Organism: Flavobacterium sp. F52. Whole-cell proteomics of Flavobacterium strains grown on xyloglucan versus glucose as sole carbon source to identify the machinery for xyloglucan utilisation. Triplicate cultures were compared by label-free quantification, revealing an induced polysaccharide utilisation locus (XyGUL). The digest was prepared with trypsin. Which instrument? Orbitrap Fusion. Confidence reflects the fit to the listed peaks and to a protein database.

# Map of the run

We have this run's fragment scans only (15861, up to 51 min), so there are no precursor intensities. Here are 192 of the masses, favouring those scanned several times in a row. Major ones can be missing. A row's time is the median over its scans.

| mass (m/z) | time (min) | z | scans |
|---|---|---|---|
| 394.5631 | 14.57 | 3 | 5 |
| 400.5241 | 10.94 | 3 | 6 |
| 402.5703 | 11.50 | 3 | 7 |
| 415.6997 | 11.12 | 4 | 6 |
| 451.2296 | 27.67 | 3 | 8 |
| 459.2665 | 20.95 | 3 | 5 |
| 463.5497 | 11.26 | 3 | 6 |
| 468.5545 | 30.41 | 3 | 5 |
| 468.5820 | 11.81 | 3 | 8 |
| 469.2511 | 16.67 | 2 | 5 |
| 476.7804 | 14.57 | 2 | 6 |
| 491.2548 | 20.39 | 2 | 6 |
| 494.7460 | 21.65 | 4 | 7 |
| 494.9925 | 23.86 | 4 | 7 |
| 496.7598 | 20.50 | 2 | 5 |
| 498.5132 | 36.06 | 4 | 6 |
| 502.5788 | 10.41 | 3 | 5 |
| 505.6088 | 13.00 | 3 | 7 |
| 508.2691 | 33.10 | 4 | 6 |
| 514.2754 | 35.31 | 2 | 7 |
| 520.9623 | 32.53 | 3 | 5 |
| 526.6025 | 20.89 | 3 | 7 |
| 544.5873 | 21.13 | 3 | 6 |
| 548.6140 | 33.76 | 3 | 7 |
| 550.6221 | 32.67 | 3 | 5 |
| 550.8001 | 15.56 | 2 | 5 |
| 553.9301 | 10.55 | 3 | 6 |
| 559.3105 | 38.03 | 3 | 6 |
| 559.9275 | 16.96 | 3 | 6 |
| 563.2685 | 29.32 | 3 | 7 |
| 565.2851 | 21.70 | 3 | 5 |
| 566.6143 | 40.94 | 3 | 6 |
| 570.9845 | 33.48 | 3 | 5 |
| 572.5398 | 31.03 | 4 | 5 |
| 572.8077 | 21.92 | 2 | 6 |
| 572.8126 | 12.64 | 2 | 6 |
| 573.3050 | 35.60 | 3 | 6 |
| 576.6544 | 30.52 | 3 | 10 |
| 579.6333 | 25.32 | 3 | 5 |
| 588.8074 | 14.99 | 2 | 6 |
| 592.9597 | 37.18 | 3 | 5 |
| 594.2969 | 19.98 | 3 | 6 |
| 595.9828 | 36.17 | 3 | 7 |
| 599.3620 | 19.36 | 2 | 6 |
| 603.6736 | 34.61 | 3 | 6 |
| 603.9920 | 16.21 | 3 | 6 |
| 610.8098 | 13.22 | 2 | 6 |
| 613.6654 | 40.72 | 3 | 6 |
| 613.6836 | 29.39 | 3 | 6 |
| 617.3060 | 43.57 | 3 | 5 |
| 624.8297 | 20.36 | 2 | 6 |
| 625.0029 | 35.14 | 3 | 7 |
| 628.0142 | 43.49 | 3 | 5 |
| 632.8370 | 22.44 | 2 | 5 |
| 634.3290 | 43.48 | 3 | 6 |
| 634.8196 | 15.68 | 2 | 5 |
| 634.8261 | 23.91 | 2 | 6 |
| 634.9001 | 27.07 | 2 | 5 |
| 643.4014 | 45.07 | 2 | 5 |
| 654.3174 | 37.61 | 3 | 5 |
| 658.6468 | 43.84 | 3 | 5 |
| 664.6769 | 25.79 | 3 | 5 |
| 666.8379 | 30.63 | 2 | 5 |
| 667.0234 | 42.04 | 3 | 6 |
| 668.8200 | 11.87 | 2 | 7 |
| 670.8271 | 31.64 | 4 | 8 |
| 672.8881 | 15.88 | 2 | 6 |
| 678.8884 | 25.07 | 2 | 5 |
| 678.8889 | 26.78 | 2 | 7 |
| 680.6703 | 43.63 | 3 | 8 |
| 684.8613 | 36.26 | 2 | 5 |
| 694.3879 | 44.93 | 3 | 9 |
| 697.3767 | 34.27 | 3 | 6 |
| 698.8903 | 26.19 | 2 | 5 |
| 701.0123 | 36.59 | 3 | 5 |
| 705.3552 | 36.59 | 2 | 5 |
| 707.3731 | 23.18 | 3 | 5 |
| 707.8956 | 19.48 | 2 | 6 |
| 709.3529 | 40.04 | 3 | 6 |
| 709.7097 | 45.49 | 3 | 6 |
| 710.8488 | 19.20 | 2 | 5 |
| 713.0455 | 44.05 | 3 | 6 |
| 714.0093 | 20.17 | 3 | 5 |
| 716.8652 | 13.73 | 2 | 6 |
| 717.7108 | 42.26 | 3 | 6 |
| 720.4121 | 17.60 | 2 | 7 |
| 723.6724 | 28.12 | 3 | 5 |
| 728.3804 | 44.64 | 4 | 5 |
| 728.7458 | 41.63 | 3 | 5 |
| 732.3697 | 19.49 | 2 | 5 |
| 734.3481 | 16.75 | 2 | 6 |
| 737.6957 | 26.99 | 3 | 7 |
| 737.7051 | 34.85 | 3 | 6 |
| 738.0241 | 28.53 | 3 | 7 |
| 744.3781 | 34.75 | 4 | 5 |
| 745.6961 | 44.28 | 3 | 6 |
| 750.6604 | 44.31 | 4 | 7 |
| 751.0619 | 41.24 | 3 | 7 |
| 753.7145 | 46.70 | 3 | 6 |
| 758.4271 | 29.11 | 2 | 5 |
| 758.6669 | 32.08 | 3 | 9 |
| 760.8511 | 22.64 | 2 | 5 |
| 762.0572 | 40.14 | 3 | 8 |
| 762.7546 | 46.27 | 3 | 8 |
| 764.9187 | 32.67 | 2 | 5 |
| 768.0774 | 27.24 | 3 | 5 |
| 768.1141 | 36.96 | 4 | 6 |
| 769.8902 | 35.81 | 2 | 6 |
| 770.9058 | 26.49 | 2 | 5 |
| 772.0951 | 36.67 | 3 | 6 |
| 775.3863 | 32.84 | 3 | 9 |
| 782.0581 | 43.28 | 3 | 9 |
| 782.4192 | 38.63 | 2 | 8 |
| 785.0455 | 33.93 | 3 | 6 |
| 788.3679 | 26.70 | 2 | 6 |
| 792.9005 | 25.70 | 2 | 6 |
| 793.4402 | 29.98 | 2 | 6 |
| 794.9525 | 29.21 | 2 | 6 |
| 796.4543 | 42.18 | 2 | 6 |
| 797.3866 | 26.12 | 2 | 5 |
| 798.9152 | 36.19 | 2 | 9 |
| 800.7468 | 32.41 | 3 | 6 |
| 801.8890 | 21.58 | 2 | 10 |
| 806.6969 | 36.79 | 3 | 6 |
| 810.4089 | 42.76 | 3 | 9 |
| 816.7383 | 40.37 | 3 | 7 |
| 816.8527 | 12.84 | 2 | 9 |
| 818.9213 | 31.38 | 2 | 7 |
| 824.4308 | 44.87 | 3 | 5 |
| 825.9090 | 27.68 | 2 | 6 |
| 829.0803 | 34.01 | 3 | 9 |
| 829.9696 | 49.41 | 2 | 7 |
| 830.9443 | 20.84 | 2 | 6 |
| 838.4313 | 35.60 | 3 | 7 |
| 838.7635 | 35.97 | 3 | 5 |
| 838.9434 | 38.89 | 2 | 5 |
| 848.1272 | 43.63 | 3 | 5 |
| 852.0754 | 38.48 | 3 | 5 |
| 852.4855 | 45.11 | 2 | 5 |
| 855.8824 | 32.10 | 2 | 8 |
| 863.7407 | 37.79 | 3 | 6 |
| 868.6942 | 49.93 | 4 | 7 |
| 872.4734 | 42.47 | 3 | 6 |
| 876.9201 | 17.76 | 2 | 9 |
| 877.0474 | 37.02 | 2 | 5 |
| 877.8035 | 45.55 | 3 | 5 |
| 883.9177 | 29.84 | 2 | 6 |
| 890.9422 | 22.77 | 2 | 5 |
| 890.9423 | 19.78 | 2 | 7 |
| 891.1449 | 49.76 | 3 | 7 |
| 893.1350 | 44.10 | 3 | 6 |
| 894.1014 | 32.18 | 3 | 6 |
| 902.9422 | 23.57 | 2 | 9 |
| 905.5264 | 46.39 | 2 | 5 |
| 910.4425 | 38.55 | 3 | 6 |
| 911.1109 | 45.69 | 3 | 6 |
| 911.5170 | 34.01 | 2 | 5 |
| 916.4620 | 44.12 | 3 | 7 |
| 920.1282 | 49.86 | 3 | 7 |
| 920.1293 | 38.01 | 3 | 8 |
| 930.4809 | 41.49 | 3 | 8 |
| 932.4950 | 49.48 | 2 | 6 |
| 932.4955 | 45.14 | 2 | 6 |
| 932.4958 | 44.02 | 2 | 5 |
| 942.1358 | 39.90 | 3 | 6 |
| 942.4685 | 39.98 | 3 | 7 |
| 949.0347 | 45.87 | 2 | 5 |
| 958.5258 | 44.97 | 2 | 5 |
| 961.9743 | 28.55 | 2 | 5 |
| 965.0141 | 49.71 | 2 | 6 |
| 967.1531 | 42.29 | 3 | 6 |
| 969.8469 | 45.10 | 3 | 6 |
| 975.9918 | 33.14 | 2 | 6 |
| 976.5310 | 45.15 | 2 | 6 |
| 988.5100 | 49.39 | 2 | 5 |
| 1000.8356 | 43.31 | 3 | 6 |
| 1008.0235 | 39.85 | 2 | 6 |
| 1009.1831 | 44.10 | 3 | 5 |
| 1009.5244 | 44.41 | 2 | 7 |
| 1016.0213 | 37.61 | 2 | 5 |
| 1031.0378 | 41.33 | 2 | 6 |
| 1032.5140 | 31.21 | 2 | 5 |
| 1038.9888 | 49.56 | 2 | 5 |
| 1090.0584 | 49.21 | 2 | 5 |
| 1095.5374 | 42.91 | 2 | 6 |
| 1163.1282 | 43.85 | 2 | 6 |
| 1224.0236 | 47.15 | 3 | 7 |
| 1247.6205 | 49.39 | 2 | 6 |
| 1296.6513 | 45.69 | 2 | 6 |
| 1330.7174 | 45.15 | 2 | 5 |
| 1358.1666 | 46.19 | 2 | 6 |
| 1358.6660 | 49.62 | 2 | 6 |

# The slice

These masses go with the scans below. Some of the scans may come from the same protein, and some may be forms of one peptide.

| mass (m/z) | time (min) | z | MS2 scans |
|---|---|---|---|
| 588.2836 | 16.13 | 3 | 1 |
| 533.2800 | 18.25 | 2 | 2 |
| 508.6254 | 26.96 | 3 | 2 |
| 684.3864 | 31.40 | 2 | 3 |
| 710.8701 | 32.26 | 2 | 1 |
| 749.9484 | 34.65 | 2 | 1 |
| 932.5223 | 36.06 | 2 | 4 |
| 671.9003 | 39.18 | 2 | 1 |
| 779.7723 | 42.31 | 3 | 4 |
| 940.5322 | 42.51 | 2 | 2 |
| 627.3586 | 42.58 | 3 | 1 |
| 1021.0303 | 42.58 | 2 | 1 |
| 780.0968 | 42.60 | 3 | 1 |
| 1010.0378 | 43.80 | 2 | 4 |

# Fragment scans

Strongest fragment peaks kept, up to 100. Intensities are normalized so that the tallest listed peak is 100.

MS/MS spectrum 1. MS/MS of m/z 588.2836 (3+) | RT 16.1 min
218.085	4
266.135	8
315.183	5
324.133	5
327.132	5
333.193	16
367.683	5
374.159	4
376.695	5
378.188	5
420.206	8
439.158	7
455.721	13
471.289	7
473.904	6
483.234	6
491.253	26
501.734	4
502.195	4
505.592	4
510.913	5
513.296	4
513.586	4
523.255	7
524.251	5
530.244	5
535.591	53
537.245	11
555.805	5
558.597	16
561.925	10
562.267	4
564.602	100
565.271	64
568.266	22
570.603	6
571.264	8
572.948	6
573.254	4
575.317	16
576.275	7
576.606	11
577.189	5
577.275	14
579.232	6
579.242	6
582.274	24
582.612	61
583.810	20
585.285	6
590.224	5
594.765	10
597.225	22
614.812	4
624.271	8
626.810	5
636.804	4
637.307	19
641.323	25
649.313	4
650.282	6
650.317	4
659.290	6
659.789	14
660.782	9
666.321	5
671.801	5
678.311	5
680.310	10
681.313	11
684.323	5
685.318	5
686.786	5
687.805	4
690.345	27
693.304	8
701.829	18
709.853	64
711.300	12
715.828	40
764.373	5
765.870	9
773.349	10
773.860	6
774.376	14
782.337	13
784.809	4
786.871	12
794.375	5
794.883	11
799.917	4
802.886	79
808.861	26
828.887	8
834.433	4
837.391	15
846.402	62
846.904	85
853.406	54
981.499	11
Marked peaks: 333.193 [y(2) +WK]; 575.317 [y(4) +EI]; 690.345 [y(5) +D]; 853.406 [y(6) +Y]; 981.499 [y(7) +K]; 491.253 [y(7)²⁺]; 583.810 [y(9)²⁺ +GK]; 641.323 [y(10)²⁺ +N(deam)]; 709.853 [y(11)²⁺ +H]; 774.376 [y(12)²⁺ +E]; 802.886 [y(13)²⁺ +G]; 535.591 [y(13)³⁺]; 597.225 [b(6)]; 782.337 [b(8) +GK]; 455.721 [b(9)²⁺ +K]; 537.245 [b(10)²⁺ +Y]; 594.765 [b(11)²⁺ +D]; 659.290 [b(12)²⁺ +E]; 715.828 [b(13)²⁺ +I]; 808.861 [b(14)²⁺ +W]; 315.183 [y(2)-H2O]; 765.870 [y(12)-NH3²⁺]; 794.375 [y(13)-NH3²⁺]; 327.132 [b(4)-H2O]; 650.282 [b(12)-H2O²⁺]; 582.274 [parent-H2O³⁺]; 582.612 [parent-NH3³⁺]; 439.158 [internal GEHN(deam)]
Assignment: SAGEHN(deam)GKKYDEIWK
P(correct): 99%

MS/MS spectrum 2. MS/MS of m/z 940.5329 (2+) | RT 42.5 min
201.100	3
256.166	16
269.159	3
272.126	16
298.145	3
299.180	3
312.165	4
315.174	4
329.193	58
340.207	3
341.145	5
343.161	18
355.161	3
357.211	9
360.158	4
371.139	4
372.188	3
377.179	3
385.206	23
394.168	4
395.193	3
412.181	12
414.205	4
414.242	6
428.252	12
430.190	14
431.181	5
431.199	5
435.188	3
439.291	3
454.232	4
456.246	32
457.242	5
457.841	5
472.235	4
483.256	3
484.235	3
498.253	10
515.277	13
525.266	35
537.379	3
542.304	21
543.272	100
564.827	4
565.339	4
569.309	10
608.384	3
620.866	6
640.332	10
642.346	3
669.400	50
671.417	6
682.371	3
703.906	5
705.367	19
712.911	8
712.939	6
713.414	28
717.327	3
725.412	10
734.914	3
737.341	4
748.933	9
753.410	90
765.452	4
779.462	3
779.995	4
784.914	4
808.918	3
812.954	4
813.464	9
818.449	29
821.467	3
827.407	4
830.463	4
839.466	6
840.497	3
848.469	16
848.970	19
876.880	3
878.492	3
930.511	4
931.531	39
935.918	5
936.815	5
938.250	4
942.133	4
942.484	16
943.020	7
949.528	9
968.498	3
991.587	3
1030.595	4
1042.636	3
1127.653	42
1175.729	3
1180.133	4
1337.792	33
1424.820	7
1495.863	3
Marked peaks: 329.193 [y(3) +PGR]; 542.304 [y(5) +NV]; 705.367 [y(6) +Y]; 818.449 [y(7) +L]; 931.531 [y(8) +I]; 1030.595 [y(9) +V]; 1127.653 [y(10) +P]; 620.866 [y(11)²⁺ +I]; 1337.792 [y(12) +P]; 669.400 [y(12)²⁺]; 1424.820 [y(13) +S]; 712.911 [y(13)²⁺]; 1495.863 [y(14) +A]; 812.954 [y(15)²⁺ +E]; 848.469 [y(16)²⁺ +A]; 256.166 [b(3) +AIA]; 385.206 [b(4) +E]; 456.246 [b(5) +A]; 543.272 [b(6) +S]; 640.332 [b(7) +P]; 753.410 [b(8) +I]; 949.528 [b(10) +PV]; 312.165 [y(3)-NH3]; 703.906 [y(13)-H2O²⁺]; 839.466 [y(16)-H2O²⁺]; 525.266 [b(6)-H2O]; 357.211 [a(4)]; 428.252 [a(5)]; 515.277 [a(6)]; 725.412 [a(8)]; 272.126 [internal AEA]; 377.179 [internal YNV]; 848.970 [y(16)²⁺ 13C]
Assignment: AIAEASPIPVILYNVPGR
P(correct): 99%

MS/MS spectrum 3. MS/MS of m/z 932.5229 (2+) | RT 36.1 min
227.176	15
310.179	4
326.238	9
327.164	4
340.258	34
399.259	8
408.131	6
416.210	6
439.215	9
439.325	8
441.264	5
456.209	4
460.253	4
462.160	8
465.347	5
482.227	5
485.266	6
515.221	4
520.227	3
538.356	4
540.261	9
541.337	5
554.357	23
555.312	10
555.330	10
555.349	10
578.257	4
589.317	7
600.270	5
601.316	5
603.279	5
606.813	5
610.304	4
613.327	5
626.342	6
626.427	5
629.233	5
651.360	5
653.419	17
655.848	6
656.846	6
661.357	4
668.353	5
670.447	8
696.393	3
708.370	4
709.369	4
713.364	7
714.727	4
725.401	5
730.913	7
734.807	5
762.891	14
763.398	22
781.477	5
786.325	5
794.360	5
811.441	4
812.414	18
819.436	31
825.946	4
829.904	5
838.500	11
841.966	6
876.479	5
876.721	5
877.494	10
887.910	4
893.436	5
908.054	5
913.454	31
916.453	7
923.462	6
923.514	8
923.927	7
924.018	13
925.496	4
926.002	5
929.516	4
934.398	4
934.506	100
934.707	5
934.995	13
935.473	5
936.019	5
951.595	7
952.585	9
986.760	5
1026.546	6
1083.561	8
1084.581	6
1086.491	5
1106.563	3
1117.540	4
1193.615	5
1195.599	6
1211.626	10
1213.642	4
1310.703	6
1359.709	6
Marked peaks: 310.179 [y(2) +YK]; 439.215 [y(3) +E]; 540.261 [y(4) +T]; 668.353 [y(5) +K]; 812.414 [y(7) +GS]; 913.454 [y(8) +T]; 1026.546 [y(9) +I]; 1083.561 [y(10) +G]; 1211.626 [y(11) +Q]; 1310.703 [y(12) +V]; 655.848 [y(12)²⁺]; 713.364 [y(13)²⁺ +D]; 762.891 [y(14)²⁺ +V]; 819.436 [y(15)²⁺ +L]; 227.176 [b(2) +LI]; 340.258 [b(3) +L]; 439.325 [b(4) +V]; 554.357 [b(5) +D]; 653.419 [b(6) +V]; 781.477 [b(7) +Q]; 838.500 [b(8) +G]; 951.595 [b(9) +I]; 1193.615 [y(11)-H2O]; 923.514 [parent-H2O²⁺]; 924.018 [parent-NH3²⁺]; 763.398 [y(14)²⁺ 13C]
Assignment: LILVDVQGITGSKTEYK
P(correct): 50%
Other candidates: LILVDVQGLTGSKTEYK 50%
The sequence fits with Ile and with Leu.

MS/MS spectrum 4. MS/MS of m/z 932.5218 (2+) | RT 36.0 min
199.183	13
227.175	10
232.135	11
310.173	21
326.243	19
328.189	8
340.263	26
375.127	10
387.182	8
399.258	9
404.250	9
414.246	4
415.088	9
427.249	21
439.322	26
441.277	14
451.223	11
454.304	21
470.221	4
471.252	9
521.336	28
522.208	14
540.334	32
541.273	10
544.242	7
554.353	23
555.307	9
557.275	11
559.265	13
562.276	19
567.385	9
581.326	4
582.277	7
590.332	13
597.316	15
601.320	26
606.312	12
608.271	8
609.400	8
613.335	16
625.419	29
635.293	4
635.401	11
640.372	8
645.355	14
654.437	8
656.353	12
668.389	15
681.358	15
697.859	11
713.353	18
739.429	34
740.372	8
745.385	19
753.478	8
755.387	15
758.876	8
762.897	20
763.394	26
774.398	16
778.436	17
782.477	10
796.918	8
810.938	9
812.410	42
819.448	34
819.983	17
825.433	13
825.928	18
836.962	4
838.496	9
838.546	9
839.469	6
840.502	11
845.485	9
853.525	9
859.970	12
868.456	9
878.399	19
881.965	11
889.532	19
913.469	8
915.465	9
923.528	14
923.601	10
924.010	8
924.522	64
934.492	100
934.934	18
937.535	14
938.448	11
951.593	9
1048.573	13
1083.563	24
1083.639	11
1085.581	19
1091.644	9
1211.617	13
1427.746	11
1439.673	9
Marked peaks: 310.173 [y(2) +YK]; 755.387 [y(6)]; 812.410 [y(7) +G]; 913.469 [y(8) +T]; 1083.563 [y(10) +GI]; 1211.617 [y(11) +Q]; 606.312 [y(11)²⁺]; 713.353 [y(13)²⁺ +DV]; 762.897 [y(14)²⁺ +V]; 819.448 [y(15)²⁺ +L]; 227.175 [b(2) +LI]; 340.263 [b(3) +L]; 439.322 [b(4) +V]; 554.353 [b(5) +D]; 838.496 [b(8) +VQG]; 951.593 [b(9) +I]; 597.316 [y(11)-H2O²⁺]; 810.938 [y(15)-NH3²⁺]; 635.401 [b(6)-H2O]; 1091.644 [b(11)-H2O]; 199.183 [a(2)]; 923.528 [parent-H2O²⁺]; 924.010 [parent-NH3²⁺]; 326.243 [internal ILV]; 763.394 [y(14)²⁺ 13C]
Assignment: LILVDVQGITGSKTEYK
P(correct): 50%
Other candidates: LILVDVQGLTGSKTEYK 50%
The sequence fits with Ile and with Leu.

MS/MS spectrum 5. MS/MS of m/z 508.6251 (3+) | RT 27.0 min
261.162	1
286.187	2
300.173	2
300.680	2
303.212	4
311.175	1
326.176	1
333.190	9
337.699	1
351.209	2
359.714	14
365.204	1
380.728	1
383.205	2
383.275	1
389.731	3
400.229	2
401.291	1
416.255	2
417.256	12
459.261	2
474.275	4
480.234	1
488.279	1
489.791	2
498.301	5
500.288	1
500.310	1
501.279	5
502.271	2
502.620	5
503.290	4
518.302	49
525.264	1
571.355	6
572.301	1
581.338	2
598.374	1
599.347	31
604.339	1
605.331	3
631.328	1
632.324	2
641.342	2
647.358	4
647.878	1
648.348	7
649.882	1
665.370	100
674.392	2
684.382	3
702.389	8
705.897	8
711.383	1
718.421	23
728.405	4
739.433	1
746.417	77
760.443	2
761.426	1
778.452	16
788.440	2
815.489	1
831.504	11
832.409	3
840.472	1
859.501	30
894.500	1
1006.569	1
Marked peaks: 303.212 [y(2) +KR]; 417.256 [y(3) +N]; 518.302 [y(4) +T]; 665.370 [y(5) +F]; 333.190 [y(5)²⁺]; 778.452 [y(6) +I]; 389.731 [y(6)²⁺]; 705.897 [y(11)²⁺]; 383.275 [b(3) +LIR]; 498.301 [b(4) +D]; 599.347 [b(5) +T]; 746.417 [b(6) +F]; 859.501 [b(7) +I]; 1006.569 [b(8) +F]; 286.187 [y(2)-NH3]; 400.229 [y(3)-NH3]; 500.288 [y(4)-H2O]; 501.279 [y(4)-NH3]; 647.358 [y(5)-H2O]; 648.348 [y(5)-NH3]; 760.443 [y(6)-H2O]; 761.426 [y(6)-NH3]; 380.728 [y(6)-H2O²⁺]; 581.338 [b(5)-H2O]; 728.405 [b(6)-H2O]; 571.355 [a(5)]; 718.421 [a(6)]; 831.504 [a(7)]; 502.620 [parent-H2O³⁺]
Assignment: LIRDTFIFTNKR
P(correct): 99%

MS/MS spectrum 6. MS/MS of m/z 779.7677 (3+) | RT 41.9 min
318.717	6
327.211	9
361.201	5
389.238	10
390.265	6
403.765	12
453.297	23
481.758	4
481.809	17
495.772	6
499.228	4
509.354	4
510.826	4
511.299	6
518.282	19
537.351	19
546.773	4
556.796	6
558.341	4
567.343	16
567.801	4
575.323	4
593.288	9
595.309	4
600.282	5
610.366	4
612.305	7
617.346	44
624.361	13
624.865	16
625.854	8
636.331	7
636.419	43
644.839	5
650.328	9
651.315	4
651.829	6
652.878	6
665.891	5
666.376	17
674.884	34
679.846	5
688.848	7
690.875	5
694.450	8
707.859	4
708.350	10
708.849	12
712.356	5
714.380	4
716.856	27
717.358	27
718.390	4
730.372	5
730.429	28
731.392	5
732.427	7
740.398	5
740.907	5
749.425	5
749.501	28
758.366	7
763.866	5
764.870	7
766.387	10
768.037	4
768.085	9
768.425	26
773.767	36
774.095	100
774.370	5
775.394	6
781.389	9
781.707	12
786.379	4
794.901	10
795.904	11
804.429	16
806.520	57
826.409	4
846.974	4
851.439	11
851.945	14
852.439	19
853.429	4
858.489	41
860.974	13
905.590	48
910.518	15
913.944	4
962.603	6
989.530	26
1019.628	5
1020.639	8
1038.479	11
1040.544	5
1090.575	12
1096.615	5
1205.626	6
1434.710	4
Marked peaks: 389.238 [y(3) +ELK]; 518.282 [y(4) +E]; 617.346 [y(5) +V]; 730.429 [y(6) +I]; 858.489 [y(7) +Q]; 989.530 [y(8) +M]; 1090.575 [y(9) +T]; 716.856 [y(13)²⁺]; 766.387 [y(14)²⁺ +V]; 794.901 [y(15)²⁺ +G]; 851.439 [y(16)²⁺ +L]; 327.211 [b(3) +GRL]; 537.351 [b(5) +PL]; 636.419 [b(6) +V]; 318.717 [b(6)²⁺]; 749.501 [b(7) +L]; 806.520 [b(8) +G]; 403.765 [b(8)²⁺]; 905.590 [b(9) +V]; 453.297 [b(9)²⁺]; 962.603 [b(10) +G]; 481.809 [b(10)²⁺]; 1019.628 [b(11) +G]; 567.343 [b(12)²⁺ +N]; 624.361 [b(13)²⁺ +N]; 674.884 [b(14)²⁺ +T]; 740.398 [b(15)²⁺ +M]; 804.429 [b(16)²⁺ +Q]; 860.974 [b(17)²⁺ +I]; 910.518 [b(18)²⁺ +V]; 651.315 [y(11)-NH3²⁺]; 707.859 [y(13)-H2O²⁺]; 708.350 [y(13)-NH3²⁺]; 786.379 [y(15)-NH3²⁺]; 558.341 [b(12)-H2O²⁺]; 666.376 [b(14)-NH3²⁺]; 731.392 [b(15)-H2O²⁺]; 509.354 [a(5)]; 773.767 [parent-H2O³⁺]; 774.095 [parent-NH3³⁺]; 624.865 [b(13)²⁺ 13C]; 708.849 [y(13)-NH3²⁺ 13C]; 717.358 [y(13)²⁺ 13C]; 851.945 [y(16)²⁺ 13C]; 852.439 [y(16)²⁺ 13C2]
Assignment: GRLPLVLGVGGNNTMQIVEELK
P(correct): 99%

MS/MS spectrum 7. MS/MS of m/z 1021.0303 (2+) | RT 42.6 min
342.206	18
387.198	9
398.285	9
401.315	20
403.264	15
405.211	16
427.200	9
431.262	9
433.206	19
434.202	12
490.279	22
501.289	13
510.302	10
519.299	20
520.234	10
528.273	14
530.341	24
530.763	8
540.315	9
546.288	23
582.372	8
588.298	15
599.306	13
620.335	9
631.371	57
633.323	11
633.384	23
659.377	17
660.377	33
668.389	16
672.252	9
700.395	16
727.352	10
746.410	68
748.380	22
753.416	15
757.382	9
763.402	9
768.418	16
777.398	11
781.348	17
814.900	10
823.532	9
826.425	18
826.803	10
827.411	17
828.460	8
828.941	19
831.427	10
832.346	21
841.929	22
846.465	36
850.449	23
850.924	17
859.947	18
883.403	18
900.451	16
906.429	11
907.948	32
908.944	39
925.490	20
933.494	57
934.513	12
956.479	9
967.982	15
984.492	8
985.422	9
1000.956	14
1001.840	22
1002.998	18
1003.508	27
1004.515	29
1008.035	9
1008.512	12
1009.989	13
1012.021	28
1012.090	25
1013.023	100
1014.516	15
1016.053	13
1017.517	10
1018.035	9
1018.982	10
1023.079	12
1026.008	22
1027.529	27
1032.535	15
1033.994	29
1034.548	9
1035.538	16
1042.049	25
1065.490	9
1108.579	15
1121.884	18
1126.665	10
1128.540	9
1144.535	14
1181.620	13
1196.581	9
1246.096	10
Marked peaks: 631.371 [y(5)]; 846.465 [y(7) +SQ]; 933.494 [y(8) +S]; 1034.548 [y(9) +T]; 1181.620 [y(10) +F]; 748.380 [y(13)²⁺ +LSN]; 850.449 [y(15)²⁺ +FG]; 907.948 [y(16)²⁺ +D]; 342.206 [b(3) +ILD]; 546.288 [b(5) +FG]; 659.377 [b(6) +L]; 746.410 [b(7) +S]; 1108.579 [b(10) +NFT]; 828.460 [y(7)-H2O]; 1017.517 [y(9)-NH3]; 841.929 [y(15)-NH3²⁺]; 528.273 [b(5)-H2O]; 1012.021 [parent-H2O²⁺]; 405.211 [internal FGLS]; 433.206 [internal LDFG]
Assignment: ILDFGLSNFTSSQTELIR
P(correct): 85%
Other candidates: IIDFGLSNFTSSQTELIR 15%
The sequence fits with Ile and with Leu.

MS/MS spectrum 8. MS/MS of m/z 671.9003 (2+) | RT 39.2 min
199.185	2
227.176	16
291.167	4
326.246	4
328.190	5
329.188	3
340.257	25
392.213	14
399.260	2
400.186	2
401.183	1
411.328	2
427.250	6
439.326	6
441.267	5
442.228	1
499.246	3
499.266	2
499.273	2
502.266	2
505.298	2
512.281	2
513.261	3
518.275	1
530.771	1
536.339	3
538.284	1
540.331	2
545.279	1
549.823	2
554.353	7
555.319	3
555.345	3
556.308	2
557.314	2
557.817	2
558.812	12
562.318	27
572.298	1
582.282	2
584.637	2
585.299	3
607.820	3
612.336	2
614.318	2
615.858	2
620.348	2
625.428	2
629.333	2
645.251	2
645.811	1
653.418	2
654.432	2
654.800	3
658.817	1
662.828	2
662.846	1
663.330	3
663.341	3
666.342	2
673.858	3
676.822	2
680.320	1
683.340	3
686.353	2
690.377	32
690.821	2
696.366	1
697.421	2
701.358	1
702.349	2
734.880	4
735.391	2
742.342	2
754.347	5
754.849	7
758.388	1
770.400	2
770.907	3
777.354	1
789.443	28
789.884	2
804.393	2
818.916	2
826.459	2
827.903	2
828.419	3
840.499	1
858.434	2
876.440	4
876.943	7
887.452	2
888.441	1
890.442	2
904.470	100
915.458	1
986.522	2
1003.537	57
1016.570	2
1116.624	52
Marked peaks: 291.167 [y(3) +GSK]; 392.213 [y(4) +T]; 505.298 [y(5) +I]; 562.318 [y(6) +G]; 690.377 [y(7) +Q]; 789.443 [y(8) +V]; 904.470 [y(9) +D]; 1003.537 [y(10) +V]; 502.266 [y(10)²⁺]; 1116.624 [y(11) +L]; 558.812 [y(11)²⁺]; 227.176 [b(2) +LI]; 340.257 [b(3) +L]; 439.326 [b(4) +V]; 554.353 [b(5) +D]; 653.418 [b(6) +V]; 887.452 [y(9)-NH3]; 986.522 [y(10)-NH3]; 536.339 [b(5)-H2O]; 411.328 [a(4)]; 625.428 [a(6)]; 326.246 [internal ILV]; 441.267 [internal ILVD]; 442.228 [internal VDVQ]
Assignment: LILVDVQGITGSK
P(correct): 50%
Other candidates: LILVDVQGLTGSK 50%
The sequence fits with Ile and with Leu.

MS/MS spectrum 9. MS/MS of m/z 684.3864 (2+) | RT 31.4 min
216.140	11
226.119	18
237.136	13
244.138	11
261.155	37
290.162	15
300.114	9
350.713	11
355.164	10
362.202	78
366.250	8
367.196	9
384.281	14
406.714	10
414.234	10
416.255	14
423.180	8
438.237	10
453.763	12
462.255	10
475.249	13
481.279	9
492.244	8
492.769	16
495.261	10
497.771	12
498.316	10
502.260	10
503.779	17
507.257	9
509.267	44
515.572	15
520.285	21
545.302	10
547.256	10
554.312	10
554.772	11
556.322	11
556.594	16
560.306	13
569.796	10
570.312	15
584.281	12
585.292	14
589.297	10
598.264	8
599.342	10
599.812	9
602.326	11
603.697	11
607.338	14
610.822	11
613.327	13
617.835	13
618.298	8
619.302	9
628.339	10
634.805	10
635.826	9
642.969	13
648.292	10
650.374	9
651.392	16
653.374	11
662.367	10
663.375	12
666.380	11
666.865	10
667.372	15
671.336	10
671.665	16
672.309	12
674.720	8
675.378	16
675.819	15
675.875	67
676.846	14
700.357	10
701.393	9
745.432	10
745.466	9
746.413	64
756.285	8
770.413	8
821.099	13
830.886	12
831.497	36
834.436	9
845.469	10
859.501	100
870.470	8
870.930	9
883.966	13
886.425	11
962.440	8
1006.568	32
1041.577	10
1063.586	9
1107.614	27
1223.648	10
Relative to scan 5, this peptide measures about 156.10 Da lighter. The peaks in common include scan 5's b(6), b(7) and b(8). Shifted by that mass: scan 5's y(3) to 261.155 (y(2) here), y(4) to 362.202 (y(3) here), y(5) to 509.267 (y(4) here).
Marked peaks: 261.155 [y(2) +NK]; 362.202 [y(3) +T]; 509.267 [y(4) +F]; 870.470 [y(7) +TFI]; 746.413 [b(6)]; 859.501 [b(7) +I]; 1006.568 [b(8) +F]; 1107.614 [b(9) +T]; 554.312 [b(9)²⁺]; 492.244 [y(4)-NH3]; 366.250 [b(3)-NH3]; 481.279 [b(4)-NH3]; 545.302 [b(9)-H2O²⁺]; 602.326 [b(10)-H2O²⁺]; 675.378 [parent-H2O²⁺]; 675.875 [parent-NH3²⁺]
Assignment: LIRDTFIFTNK
P(correct): 99%

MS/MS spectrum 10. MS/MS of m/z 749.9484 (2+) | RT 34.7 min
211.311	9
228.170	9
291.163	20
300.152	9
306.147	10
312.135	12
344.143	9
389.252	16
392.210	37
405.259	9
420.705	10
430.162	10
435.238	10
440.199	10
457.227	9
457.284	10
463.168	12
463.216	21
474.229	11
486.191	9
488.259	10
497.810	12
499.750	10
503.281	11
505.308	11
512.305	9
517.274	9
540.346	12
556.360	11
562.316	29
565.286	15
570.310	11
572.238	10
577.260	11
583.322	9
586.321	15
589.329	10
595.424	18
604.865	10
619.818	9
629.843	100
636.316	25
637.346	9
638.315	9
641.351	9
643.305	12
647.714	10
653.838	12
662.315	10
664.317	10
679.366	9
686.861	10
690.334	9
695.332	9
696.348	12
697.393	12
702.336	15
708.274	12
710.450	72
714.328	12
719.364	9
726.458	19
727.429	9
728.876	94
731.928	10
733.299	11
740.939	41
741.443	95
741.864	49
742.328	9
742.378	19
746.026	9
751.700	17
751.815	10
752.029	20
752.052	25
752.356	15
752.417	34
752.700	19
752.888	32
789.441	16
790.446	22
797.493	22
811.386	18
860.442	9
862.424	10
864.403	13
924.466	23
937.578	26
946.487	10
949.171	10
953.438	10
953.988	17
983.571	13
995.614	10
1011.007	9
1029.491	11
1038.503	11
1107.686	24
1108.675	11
Marked peaks: 291.163 [y(3) +GSK]; 392.210 [y(4) +T]; 562.316 [y(6) +GI]; 789.441 [y(8) +VQ]; 595.424 [b(5)]; 710.450 [b(6) +D]; 405.259 [b(7)²⁺ +V]; 937.578 [b(8) +Q]; 497.810 [b(9)²⁺ +G]; 1107.686 [b(10) +I]; 604.865 [b(11)²⁺ +T]; 488.259 [y(5)-NH3]; 740.939 [parent-H2O²⁺]; 741.443 [parent-NH3²⁺]
Assignment: RLILVDVQGITGSK
P(correct): 50%
Other candidates: RLILVDVQGLTGSK 50%
The sequence fits with Ile and with Leu.

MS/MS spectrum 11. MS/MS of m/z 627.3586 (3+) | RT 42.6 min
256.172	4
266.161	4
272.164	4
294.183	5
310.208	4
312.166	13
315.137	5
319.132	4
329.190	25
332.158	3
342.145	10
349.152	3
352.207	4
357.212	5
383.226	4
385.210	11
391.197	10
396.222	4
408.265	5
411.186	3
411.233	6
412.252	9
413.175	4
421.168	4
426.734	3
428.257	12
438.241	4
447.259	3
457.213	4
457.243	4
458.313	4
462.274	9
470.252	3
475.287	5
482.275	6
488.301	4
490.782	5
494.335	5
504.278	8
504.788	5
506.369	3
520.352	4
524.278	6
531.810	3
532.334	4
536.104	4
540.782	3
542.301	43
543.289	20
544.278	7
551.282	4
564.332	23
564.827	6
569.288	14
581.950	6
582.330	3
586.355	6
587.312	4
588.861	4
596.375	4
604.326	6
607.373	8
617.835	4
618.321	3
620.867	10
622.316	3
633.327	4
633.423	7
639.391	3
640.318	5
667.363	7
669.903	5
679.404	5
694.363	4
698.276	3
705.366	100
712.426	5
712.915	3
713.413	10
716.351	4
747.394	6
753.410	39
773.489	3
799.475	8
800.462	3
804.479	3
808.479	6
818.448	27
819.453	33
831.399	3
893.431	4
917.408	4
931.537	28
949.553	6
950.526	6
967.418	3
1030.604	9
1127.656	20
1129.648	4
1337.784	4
Same neutral mass as scan 2, in a different charge state and at about the same time. Recurring here: scan 2's y(6), y(7), y(8), y(9), y(10), y(11)²⁺, y(12) and y(13)²⁺.
Marked peaks: 329.190 [y(3) +PGR]; 428.257 [y(4) +V]; 542.301 [y(5) +N]; 705.366 [y(6) +Y]; 818.448 [y(7) +L]; 931.537 [y(8) +I]; 1030.604 [y(9) +V]; 1127.656 [y(10) +P]; 564.332 [y(10)²⁺]; 620.867 [y(11)²⁺ +I]; 1337.784 [y(12) +P]; 712.915 [y(13)²⁺ +S]; 385.210 [b(4)]; 640.318 [b(7) +ASP]; 753.410 [b(8) +I]; 949.553 [b(10) +PV]; 312.166 [y(3)-NH3]; 411.233 [y(4)-NH3]; 438.241 [b(5)-H2O]; 622.316 [b(7)-H2O]; 357.212 [a(4)]; 391.197 [internal LYN]; 504.278 [internal ILYN]; 586.355 [internal PVILY]
Assignment: AIAEASPIPVILYNVPGR
P(correct): 99%

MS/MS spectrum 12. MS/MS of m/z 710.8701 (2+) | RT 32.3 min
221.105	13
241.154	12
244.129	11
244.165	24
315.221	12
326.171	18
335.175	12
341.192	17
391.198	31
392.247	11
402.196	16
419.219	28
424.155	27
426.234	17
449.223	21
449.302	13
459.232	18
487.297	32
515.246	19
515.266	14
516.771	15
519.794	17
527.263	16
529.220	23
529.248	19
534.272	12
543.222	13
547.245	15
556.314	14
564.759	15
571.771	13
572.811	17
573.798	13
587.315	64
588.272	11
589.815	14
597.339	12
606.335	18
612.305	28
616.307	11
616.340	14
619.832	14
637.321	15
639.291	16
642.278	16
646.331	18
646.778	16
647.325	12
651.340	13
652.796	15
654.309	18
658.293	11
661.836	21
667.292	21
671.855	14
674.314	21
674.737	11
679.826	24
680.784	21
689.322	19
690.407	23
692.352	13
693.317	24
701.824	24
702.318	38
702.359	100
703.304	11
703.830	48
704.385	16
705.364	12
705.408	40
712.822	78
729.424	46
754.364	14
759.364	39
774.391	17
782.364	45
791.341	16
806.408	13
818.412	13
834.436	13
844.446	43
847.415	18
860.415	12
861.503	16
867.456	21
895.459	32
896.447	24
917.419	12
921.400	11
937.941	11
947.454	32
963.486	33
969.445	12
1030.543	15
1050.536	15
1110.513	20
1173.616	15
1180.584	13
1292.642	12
Marked peaks: 487.297 [y(4)]; 616.340 [y(5) +E]; 729.424 [y(6) +I]; 844.446 [y(7) +D]; 1030.543 [y(9) +SV]; 1292.642 [y(11) +DF]; 244.129 [b(2) +KD]; 391.198 [b(3) +F]; 674.314 [b(6)-H2O]; 917.419 [b(8)-NH3]; 702.359 [parent-NH3²⁺]
Assignment: KDFSVDIEALQR
P(correct): 99%

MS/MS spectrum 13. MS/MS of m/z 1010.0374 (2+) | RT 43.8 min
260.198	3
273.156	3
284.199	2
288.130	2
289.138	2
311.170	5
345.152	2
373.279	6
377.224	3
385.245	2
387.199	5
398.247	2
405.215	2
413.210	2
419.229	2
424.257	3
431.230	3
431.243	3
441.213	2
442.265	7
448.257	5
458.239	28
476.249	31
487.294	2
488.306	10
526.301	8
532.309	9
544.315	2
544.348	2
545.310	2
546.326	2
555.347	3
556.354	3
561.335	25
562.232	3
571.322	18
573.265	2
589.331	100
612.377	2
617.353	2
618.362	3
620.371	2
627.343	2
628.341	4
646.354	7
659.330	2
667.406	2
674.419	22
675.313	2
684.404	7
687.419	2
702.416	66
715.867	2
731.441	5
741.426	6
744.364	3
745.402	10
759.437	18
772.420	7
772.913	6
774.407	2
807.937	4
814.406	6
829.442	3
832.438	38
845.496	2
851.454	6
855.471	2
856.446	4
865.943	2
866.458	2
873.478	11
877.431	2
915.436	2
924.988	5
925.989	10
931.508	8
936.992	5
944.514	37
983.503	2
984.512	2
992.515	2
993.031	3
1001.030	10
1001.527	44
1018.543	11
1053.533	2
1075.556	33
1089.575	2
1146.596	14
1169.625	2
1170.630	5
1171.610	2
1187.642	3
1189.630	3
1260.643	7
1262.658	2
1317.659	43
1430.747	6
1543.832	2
Marked peaks: 260.198 [y(2) +IK]; 373.279 [y(3) +L]; 488.306 [y(4) +D]; 617.353 [y(5) +E]; 745.402 [y(6) +Q]; 832.438 [y(7) +S]; 931.508 [y(8) +V]; 1018.543 [y(9) +S]; 1075.556 [y(10) +G]; 1146.596 [y(11) +A]; 1260.643 [y(12) +N]; 1317.659 [y(13) +G]; 659.330 [y(13)²⁺]; 1430.747 [y(14) +L]; 715.867 [y(14)²⁺]; 1543.832 [y(15) +I]; 772.420 [y(15)²⁺]; 807.937 [y(16)²⁺ +A]; 851.454 [y(17)²⁺ +S]; 924.988 [y(18)²⁺ +F]; 405.215 [b(4)]; 476.249 [b(5) +A]; 589.331 [b(6) +I]; 702.416 [b(7) +L]; 759.437 [b(8) +G]; 873.478 [b(9) +N]; 944.514 [b(10) +A]; 1001.527 [b(11) +G]; 1187.642 [b(13) +SV]; 387.199 [b(4)-H2O]; 458.239 [b(5)-H2O]; 571.322 [b(6)-H2O]; 684.404 [b(7)-H2O]; 741.426 [b(8)-H2O]; 855.471 [b(9)-H2O]; 856.446 [b(9)-NH3]; 984.512 [b(11)-NH3]; 1169.625 [b(13)-H2O]; 1170.630 [b(13)-NH3]; 448.257 [a(5)]; 561.335 [a(6)]; 674.419 [a(7)]; 731.441 [a(8)]; 1001.030 [parent-H2O²⁺]; 385.245 [internal SAIL]; 419.229 [internal IFSA]
Assignment: GIFSAILGNAGSVSQEDLIK
P(correct): 99%

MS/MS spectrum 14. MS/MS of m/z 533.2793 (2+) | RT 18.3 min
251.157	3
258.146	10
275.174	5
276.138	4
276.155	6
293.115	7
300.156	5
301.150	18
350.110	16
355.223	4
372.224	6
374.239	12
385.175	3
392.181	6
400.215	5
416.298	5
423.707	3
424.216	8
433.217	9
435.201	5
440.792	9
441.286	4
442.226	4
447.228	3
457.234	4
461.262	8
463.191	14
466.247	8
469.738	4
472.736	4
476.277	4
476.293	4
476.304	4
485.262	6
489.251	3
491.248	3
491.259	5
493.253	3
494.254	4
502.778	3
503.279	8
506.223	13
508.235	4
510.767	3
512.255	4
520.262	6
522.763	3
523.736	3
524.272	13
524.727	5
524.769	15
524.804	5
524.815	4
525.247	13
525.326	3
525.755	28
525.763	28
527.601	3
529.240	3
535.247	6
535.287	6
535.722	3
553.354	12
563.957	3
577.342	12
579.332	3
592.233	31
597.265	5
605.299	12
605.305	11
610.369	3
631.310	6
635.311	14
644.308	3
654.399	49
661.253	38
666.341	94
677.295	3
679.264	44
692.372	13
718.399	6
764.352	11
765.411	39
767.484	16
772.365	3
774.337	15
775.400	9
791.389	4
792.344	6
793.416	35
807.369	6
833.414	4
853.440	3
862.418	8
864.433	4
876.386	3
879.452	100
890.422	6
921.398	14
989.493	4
Marked peaks: 374.239 [y(3) +VQK]; 503.279 [y(4) +E]; 666.341 [y(5) +Y]; 765.411 [y(6) +V]; 879.452 [y(7) +N]; 301.150 [b(3) +SVN]; 400.215 [b(4) +V]; 791.389 [b(7) +YEV]; 258.146 [y(2)-NH3]; 862.418 [y(7)-NH3]; 372.224 [a(4)]; 524.272 [parent-H2O²⁺]; 524.769 [parent-NH3²⁺]; 392.181 [internal VYE]; 491.248 [internal VYEV]; 506.223 [internal NVYE]
Assignment: SVNVYEVQK
P(correct): 99%

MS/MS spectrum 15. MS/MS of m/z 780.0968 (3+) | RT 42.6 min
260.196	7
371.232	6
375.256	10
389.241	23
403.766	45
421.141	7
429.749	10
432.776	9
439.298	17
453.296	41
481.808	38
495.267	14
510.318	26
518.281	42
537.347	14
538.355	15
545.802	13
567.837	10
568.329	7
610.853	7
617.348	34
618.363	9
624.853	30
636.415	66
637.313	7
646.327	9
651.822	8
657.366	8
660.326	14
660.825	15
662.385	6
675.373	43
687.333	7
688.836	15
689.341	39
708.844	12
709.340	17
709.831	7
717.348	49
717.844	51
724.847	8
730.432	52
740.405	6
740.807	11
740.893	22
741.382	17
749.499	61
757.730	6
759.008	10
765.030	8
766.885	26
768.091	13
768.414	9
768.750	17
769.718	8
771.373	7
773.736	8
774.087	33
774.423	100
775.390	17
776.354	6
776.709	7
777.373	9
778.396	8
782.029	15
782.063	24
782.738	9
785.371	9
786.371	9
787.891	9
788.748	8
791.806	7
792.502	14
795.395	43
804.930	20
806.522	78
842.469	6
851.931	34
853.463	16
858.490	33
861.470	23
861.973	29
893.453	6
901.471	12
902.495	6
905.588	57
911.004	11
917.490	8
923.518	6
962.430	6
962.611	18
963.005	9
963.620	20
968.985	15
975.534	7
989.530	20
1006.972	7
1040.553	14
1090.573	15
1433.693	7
Relative to scan 6, this peptide measures about 0.99 Da heavier. Recurring here: that scan's b(10)²⁺, y(3), y(4), y(5), y(6), y(7), y(8) and y(9). Moved by the same mass, divided by the ion's charge: that scan's b(12)²⁺ to 567.837, b(13)²⁺ to 624.853, b(14)²⁺ to 675.373, b(15)²⁺ to 740.893, b(16)²⁺ to 804.930.
Marked peaks: 260.196 [y(2) +LK]; 389.241 [y(3) +E]; 518.281 [y(4) +E]; 617.348 [y(5) +V]; 730.432 [y(6) +I]; 858.490 [y(7) +Q]; 429.749 [y(7)²⁺]; 989.530 [y(8) +M]; 495.267 [y(8)²⁺]; 1090.573 [y(9) +T]; 545.802 [y(9)²⁺]; 660.326 [y(11)²⁺ +N(deam)N]; 688.836 [y(12)²⁺ +G]; 1433.693 [y(13) +G]; 717.348 [y(13)²⁺]; 766.885 [y(14)²⁺ +V]; 795.395 [y(15)²⁺ +G]; 851.931 [y(16)²⁺ +L]; 901.471 [y(17)²⁺ +V]; 537.347 [b(5)]; 636.415 [b(6) +V]; 749.499 [b(7) +L]; 375.256 [b(7)²⁺]; 806.522 [b(8) +G]; 403.766 [b(8)²⁺]; 905.588 [b(9) +V]; 453.296 [b(9)²⁺]; 962.611 [b(10) +G]; 481.808 [b(10)²⁺]; 510.318 [b(11)²⁺ +G]; 567.837 [b(12)²⁺ +N(deam)]; 624.853 [b(13)²⁺ +N]; 675.373 [b(14)²⁺ +T]; 740.893 [b(15)²⁺ +M]; 804.930 [b(16)²⁺ +Q]; 861.470 [b(17)²⁺ +I]; 911.004 [b(18)²⁺ +V]; 975.534 [b(19)²⁺ +E]; 371.232 [y(3)-H2O]; 651.822 [y(11)-NH3²⁺]; 708.844 [y(13)-NH3²⁺]; 902.495 [b(18)-NH3²⁺]; 774.087 [parent-H2O³⁺]; 774.423 [parent-NH3³⁺]; 660.825 [y(11)²⁺ 13C]; 709.340 [y(13)-NH3²⁺ 13C]; 717.844 [y(13)²⁺ 13C]; 861.973 [b(17)²⁺ 13C]; 963.620 [b(10) 13C]
Assignment: GRLPLVLGVGGN(deam)NTMQIVEELK
P(correct): 65%
Other candidates: GRLPLVLGVGGNN(deam)TMQIVEELK 35%
The peaks do not settle the modification site.

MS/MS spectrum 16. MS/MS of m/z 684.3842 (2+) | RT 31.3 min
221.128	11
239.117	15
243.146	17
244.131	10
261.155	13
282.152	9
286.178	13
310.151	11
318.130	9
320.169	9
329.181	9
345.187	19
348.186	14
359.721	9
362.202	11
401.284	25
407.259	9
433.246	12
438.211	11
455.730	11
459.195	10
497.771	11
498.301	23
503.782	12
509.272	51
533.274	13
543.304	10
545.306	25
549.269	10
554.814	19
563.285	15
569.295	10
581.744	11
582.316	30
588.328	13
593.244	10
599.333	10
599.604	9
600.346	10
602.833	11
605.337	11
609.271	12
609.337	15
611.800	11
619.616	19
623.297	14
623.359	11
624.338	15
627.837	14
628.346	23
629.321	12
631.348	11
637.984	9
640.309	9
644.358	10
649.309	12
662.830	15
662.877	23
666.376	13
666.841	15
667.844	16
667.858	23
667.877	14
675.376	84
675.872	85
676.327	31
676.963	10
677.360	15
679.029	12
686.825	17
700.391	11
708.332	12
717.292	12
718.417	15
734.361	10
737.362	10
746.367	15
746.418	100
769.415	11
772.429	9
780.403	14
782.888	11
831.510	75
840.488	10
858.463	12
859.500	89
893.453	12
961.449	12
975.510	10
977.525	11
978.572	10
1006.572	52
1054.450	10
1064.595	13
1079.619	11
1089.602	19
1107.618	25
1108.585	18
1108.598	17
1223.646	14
Same precursor as scan 9 and at about the same time. Shared peaks include that scan's b(6), b(7), b(8), b(9), y(2), y(3) and y(4).
Marked peaks: 261.155 [y(2) +NK]; 362.202 [y(3) +T]; 509.272 [y(4) +F]; 769.415 [y(6) +FI]; 627.837 [y(10)²⁺]; 498.301 [b(4)]; 746.418 [b(6) +TF]; 859.500 [b(7) +I]; 1006.572 [b(8) +F]; 503.782 [b(8)²⁺]; 1107.618 [b(9) +T]; 243.146 [y(2)-H2O]; 244.131 [y(2)-NH3]; 582.316 [b(5)-NH3]; 1089.602 [b(9)-H2O]; 545.306 [b(9)-H2O²⁺]; 718.417 [a(6)]; 831.510 [a(7)]; 978.572 [a(8)]; 1079.619 [a(9)]; 675.376 [parent-H2O²⁺]; 675.872 [parent-NH3²⁺]
Assignment: LIRDTFIFTNK
P(correct): 99%

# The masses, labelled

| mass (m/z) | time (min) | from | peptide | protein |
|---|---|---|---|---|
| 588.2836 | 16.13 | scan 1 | SAGEHN(deam)GKKYDEIWK | - |
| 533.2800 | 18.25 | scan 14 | SVNVYEVQK | DUF1696 domain-containing protein (A0A444VSY8) |
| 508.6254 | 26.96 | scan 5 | LIRDTFIFTNKR | DUF1696 domain-containing protein (A0A444VSY8) |
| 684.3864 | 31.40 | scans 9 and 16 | LIRDTFIFTNK | DUF1696 domain-containing protein (A0A444VSY8) |
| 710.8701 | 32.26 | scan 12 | KDFSVDIEALQR | dapA |
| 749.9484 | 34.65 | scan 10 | RLILVDVQGITGSK (I or L uncertain) | DUF1696 domain-containing protein (A0A444VSY8) |
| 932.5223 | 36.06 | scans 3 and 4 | LILVDVQGITGSKTEYK (I or L uncertain) | DUF1696 domain-containing protein (A0A444VSY8) |
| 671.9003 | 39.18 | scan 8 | LILVDVQGITGSK (I or L uncertain) | DUF1696 domain-containing protein (A0A444VSY8) |
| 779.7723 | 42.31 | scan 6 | GRLPLVLGVGGNNTMQIVEELK | dapA |
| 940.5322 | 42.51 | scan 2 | AIAEASPIPVILYNVPGR | dapA |
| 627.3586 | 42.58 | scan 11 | AIAEASPIPVILYNVPGR | dapA |
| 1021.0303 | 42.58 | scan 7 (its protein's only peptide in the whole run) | ILDFGLSNFTSSQTELIR | ydhF (rests on one peptide) |
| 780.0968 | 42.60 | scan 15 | GRLPLVLGVGGN(deam)NTMQIVEELK (site uncertain) | dapA |
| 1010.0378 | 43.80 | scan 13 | GIFSAILGNAGSVSQEDLIK | DUF1696 domain-containing protein (A0A444VSY8) |

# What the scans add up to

- Scans 2, 6, 11, 12 and 15: 3 peptides of 4-hydroxy-tetrahydrodipicolinate synthase (dapA, A0ABY0LUX7, Flavobacterium anhuiense). These scans cover residues 17-28, 71-92 and 123-140 of its 293 residues.
- Scans 3, 4, 5, 8, 9, 10, 13, 14 and 16: 7 peptides of DUF1696 domain-containing protein (NU08_4234, A0A444VSY8, Flavobacterium anhuiense). These scans cover residues 2-21, 39-67 and 110-118 of its 126 residues.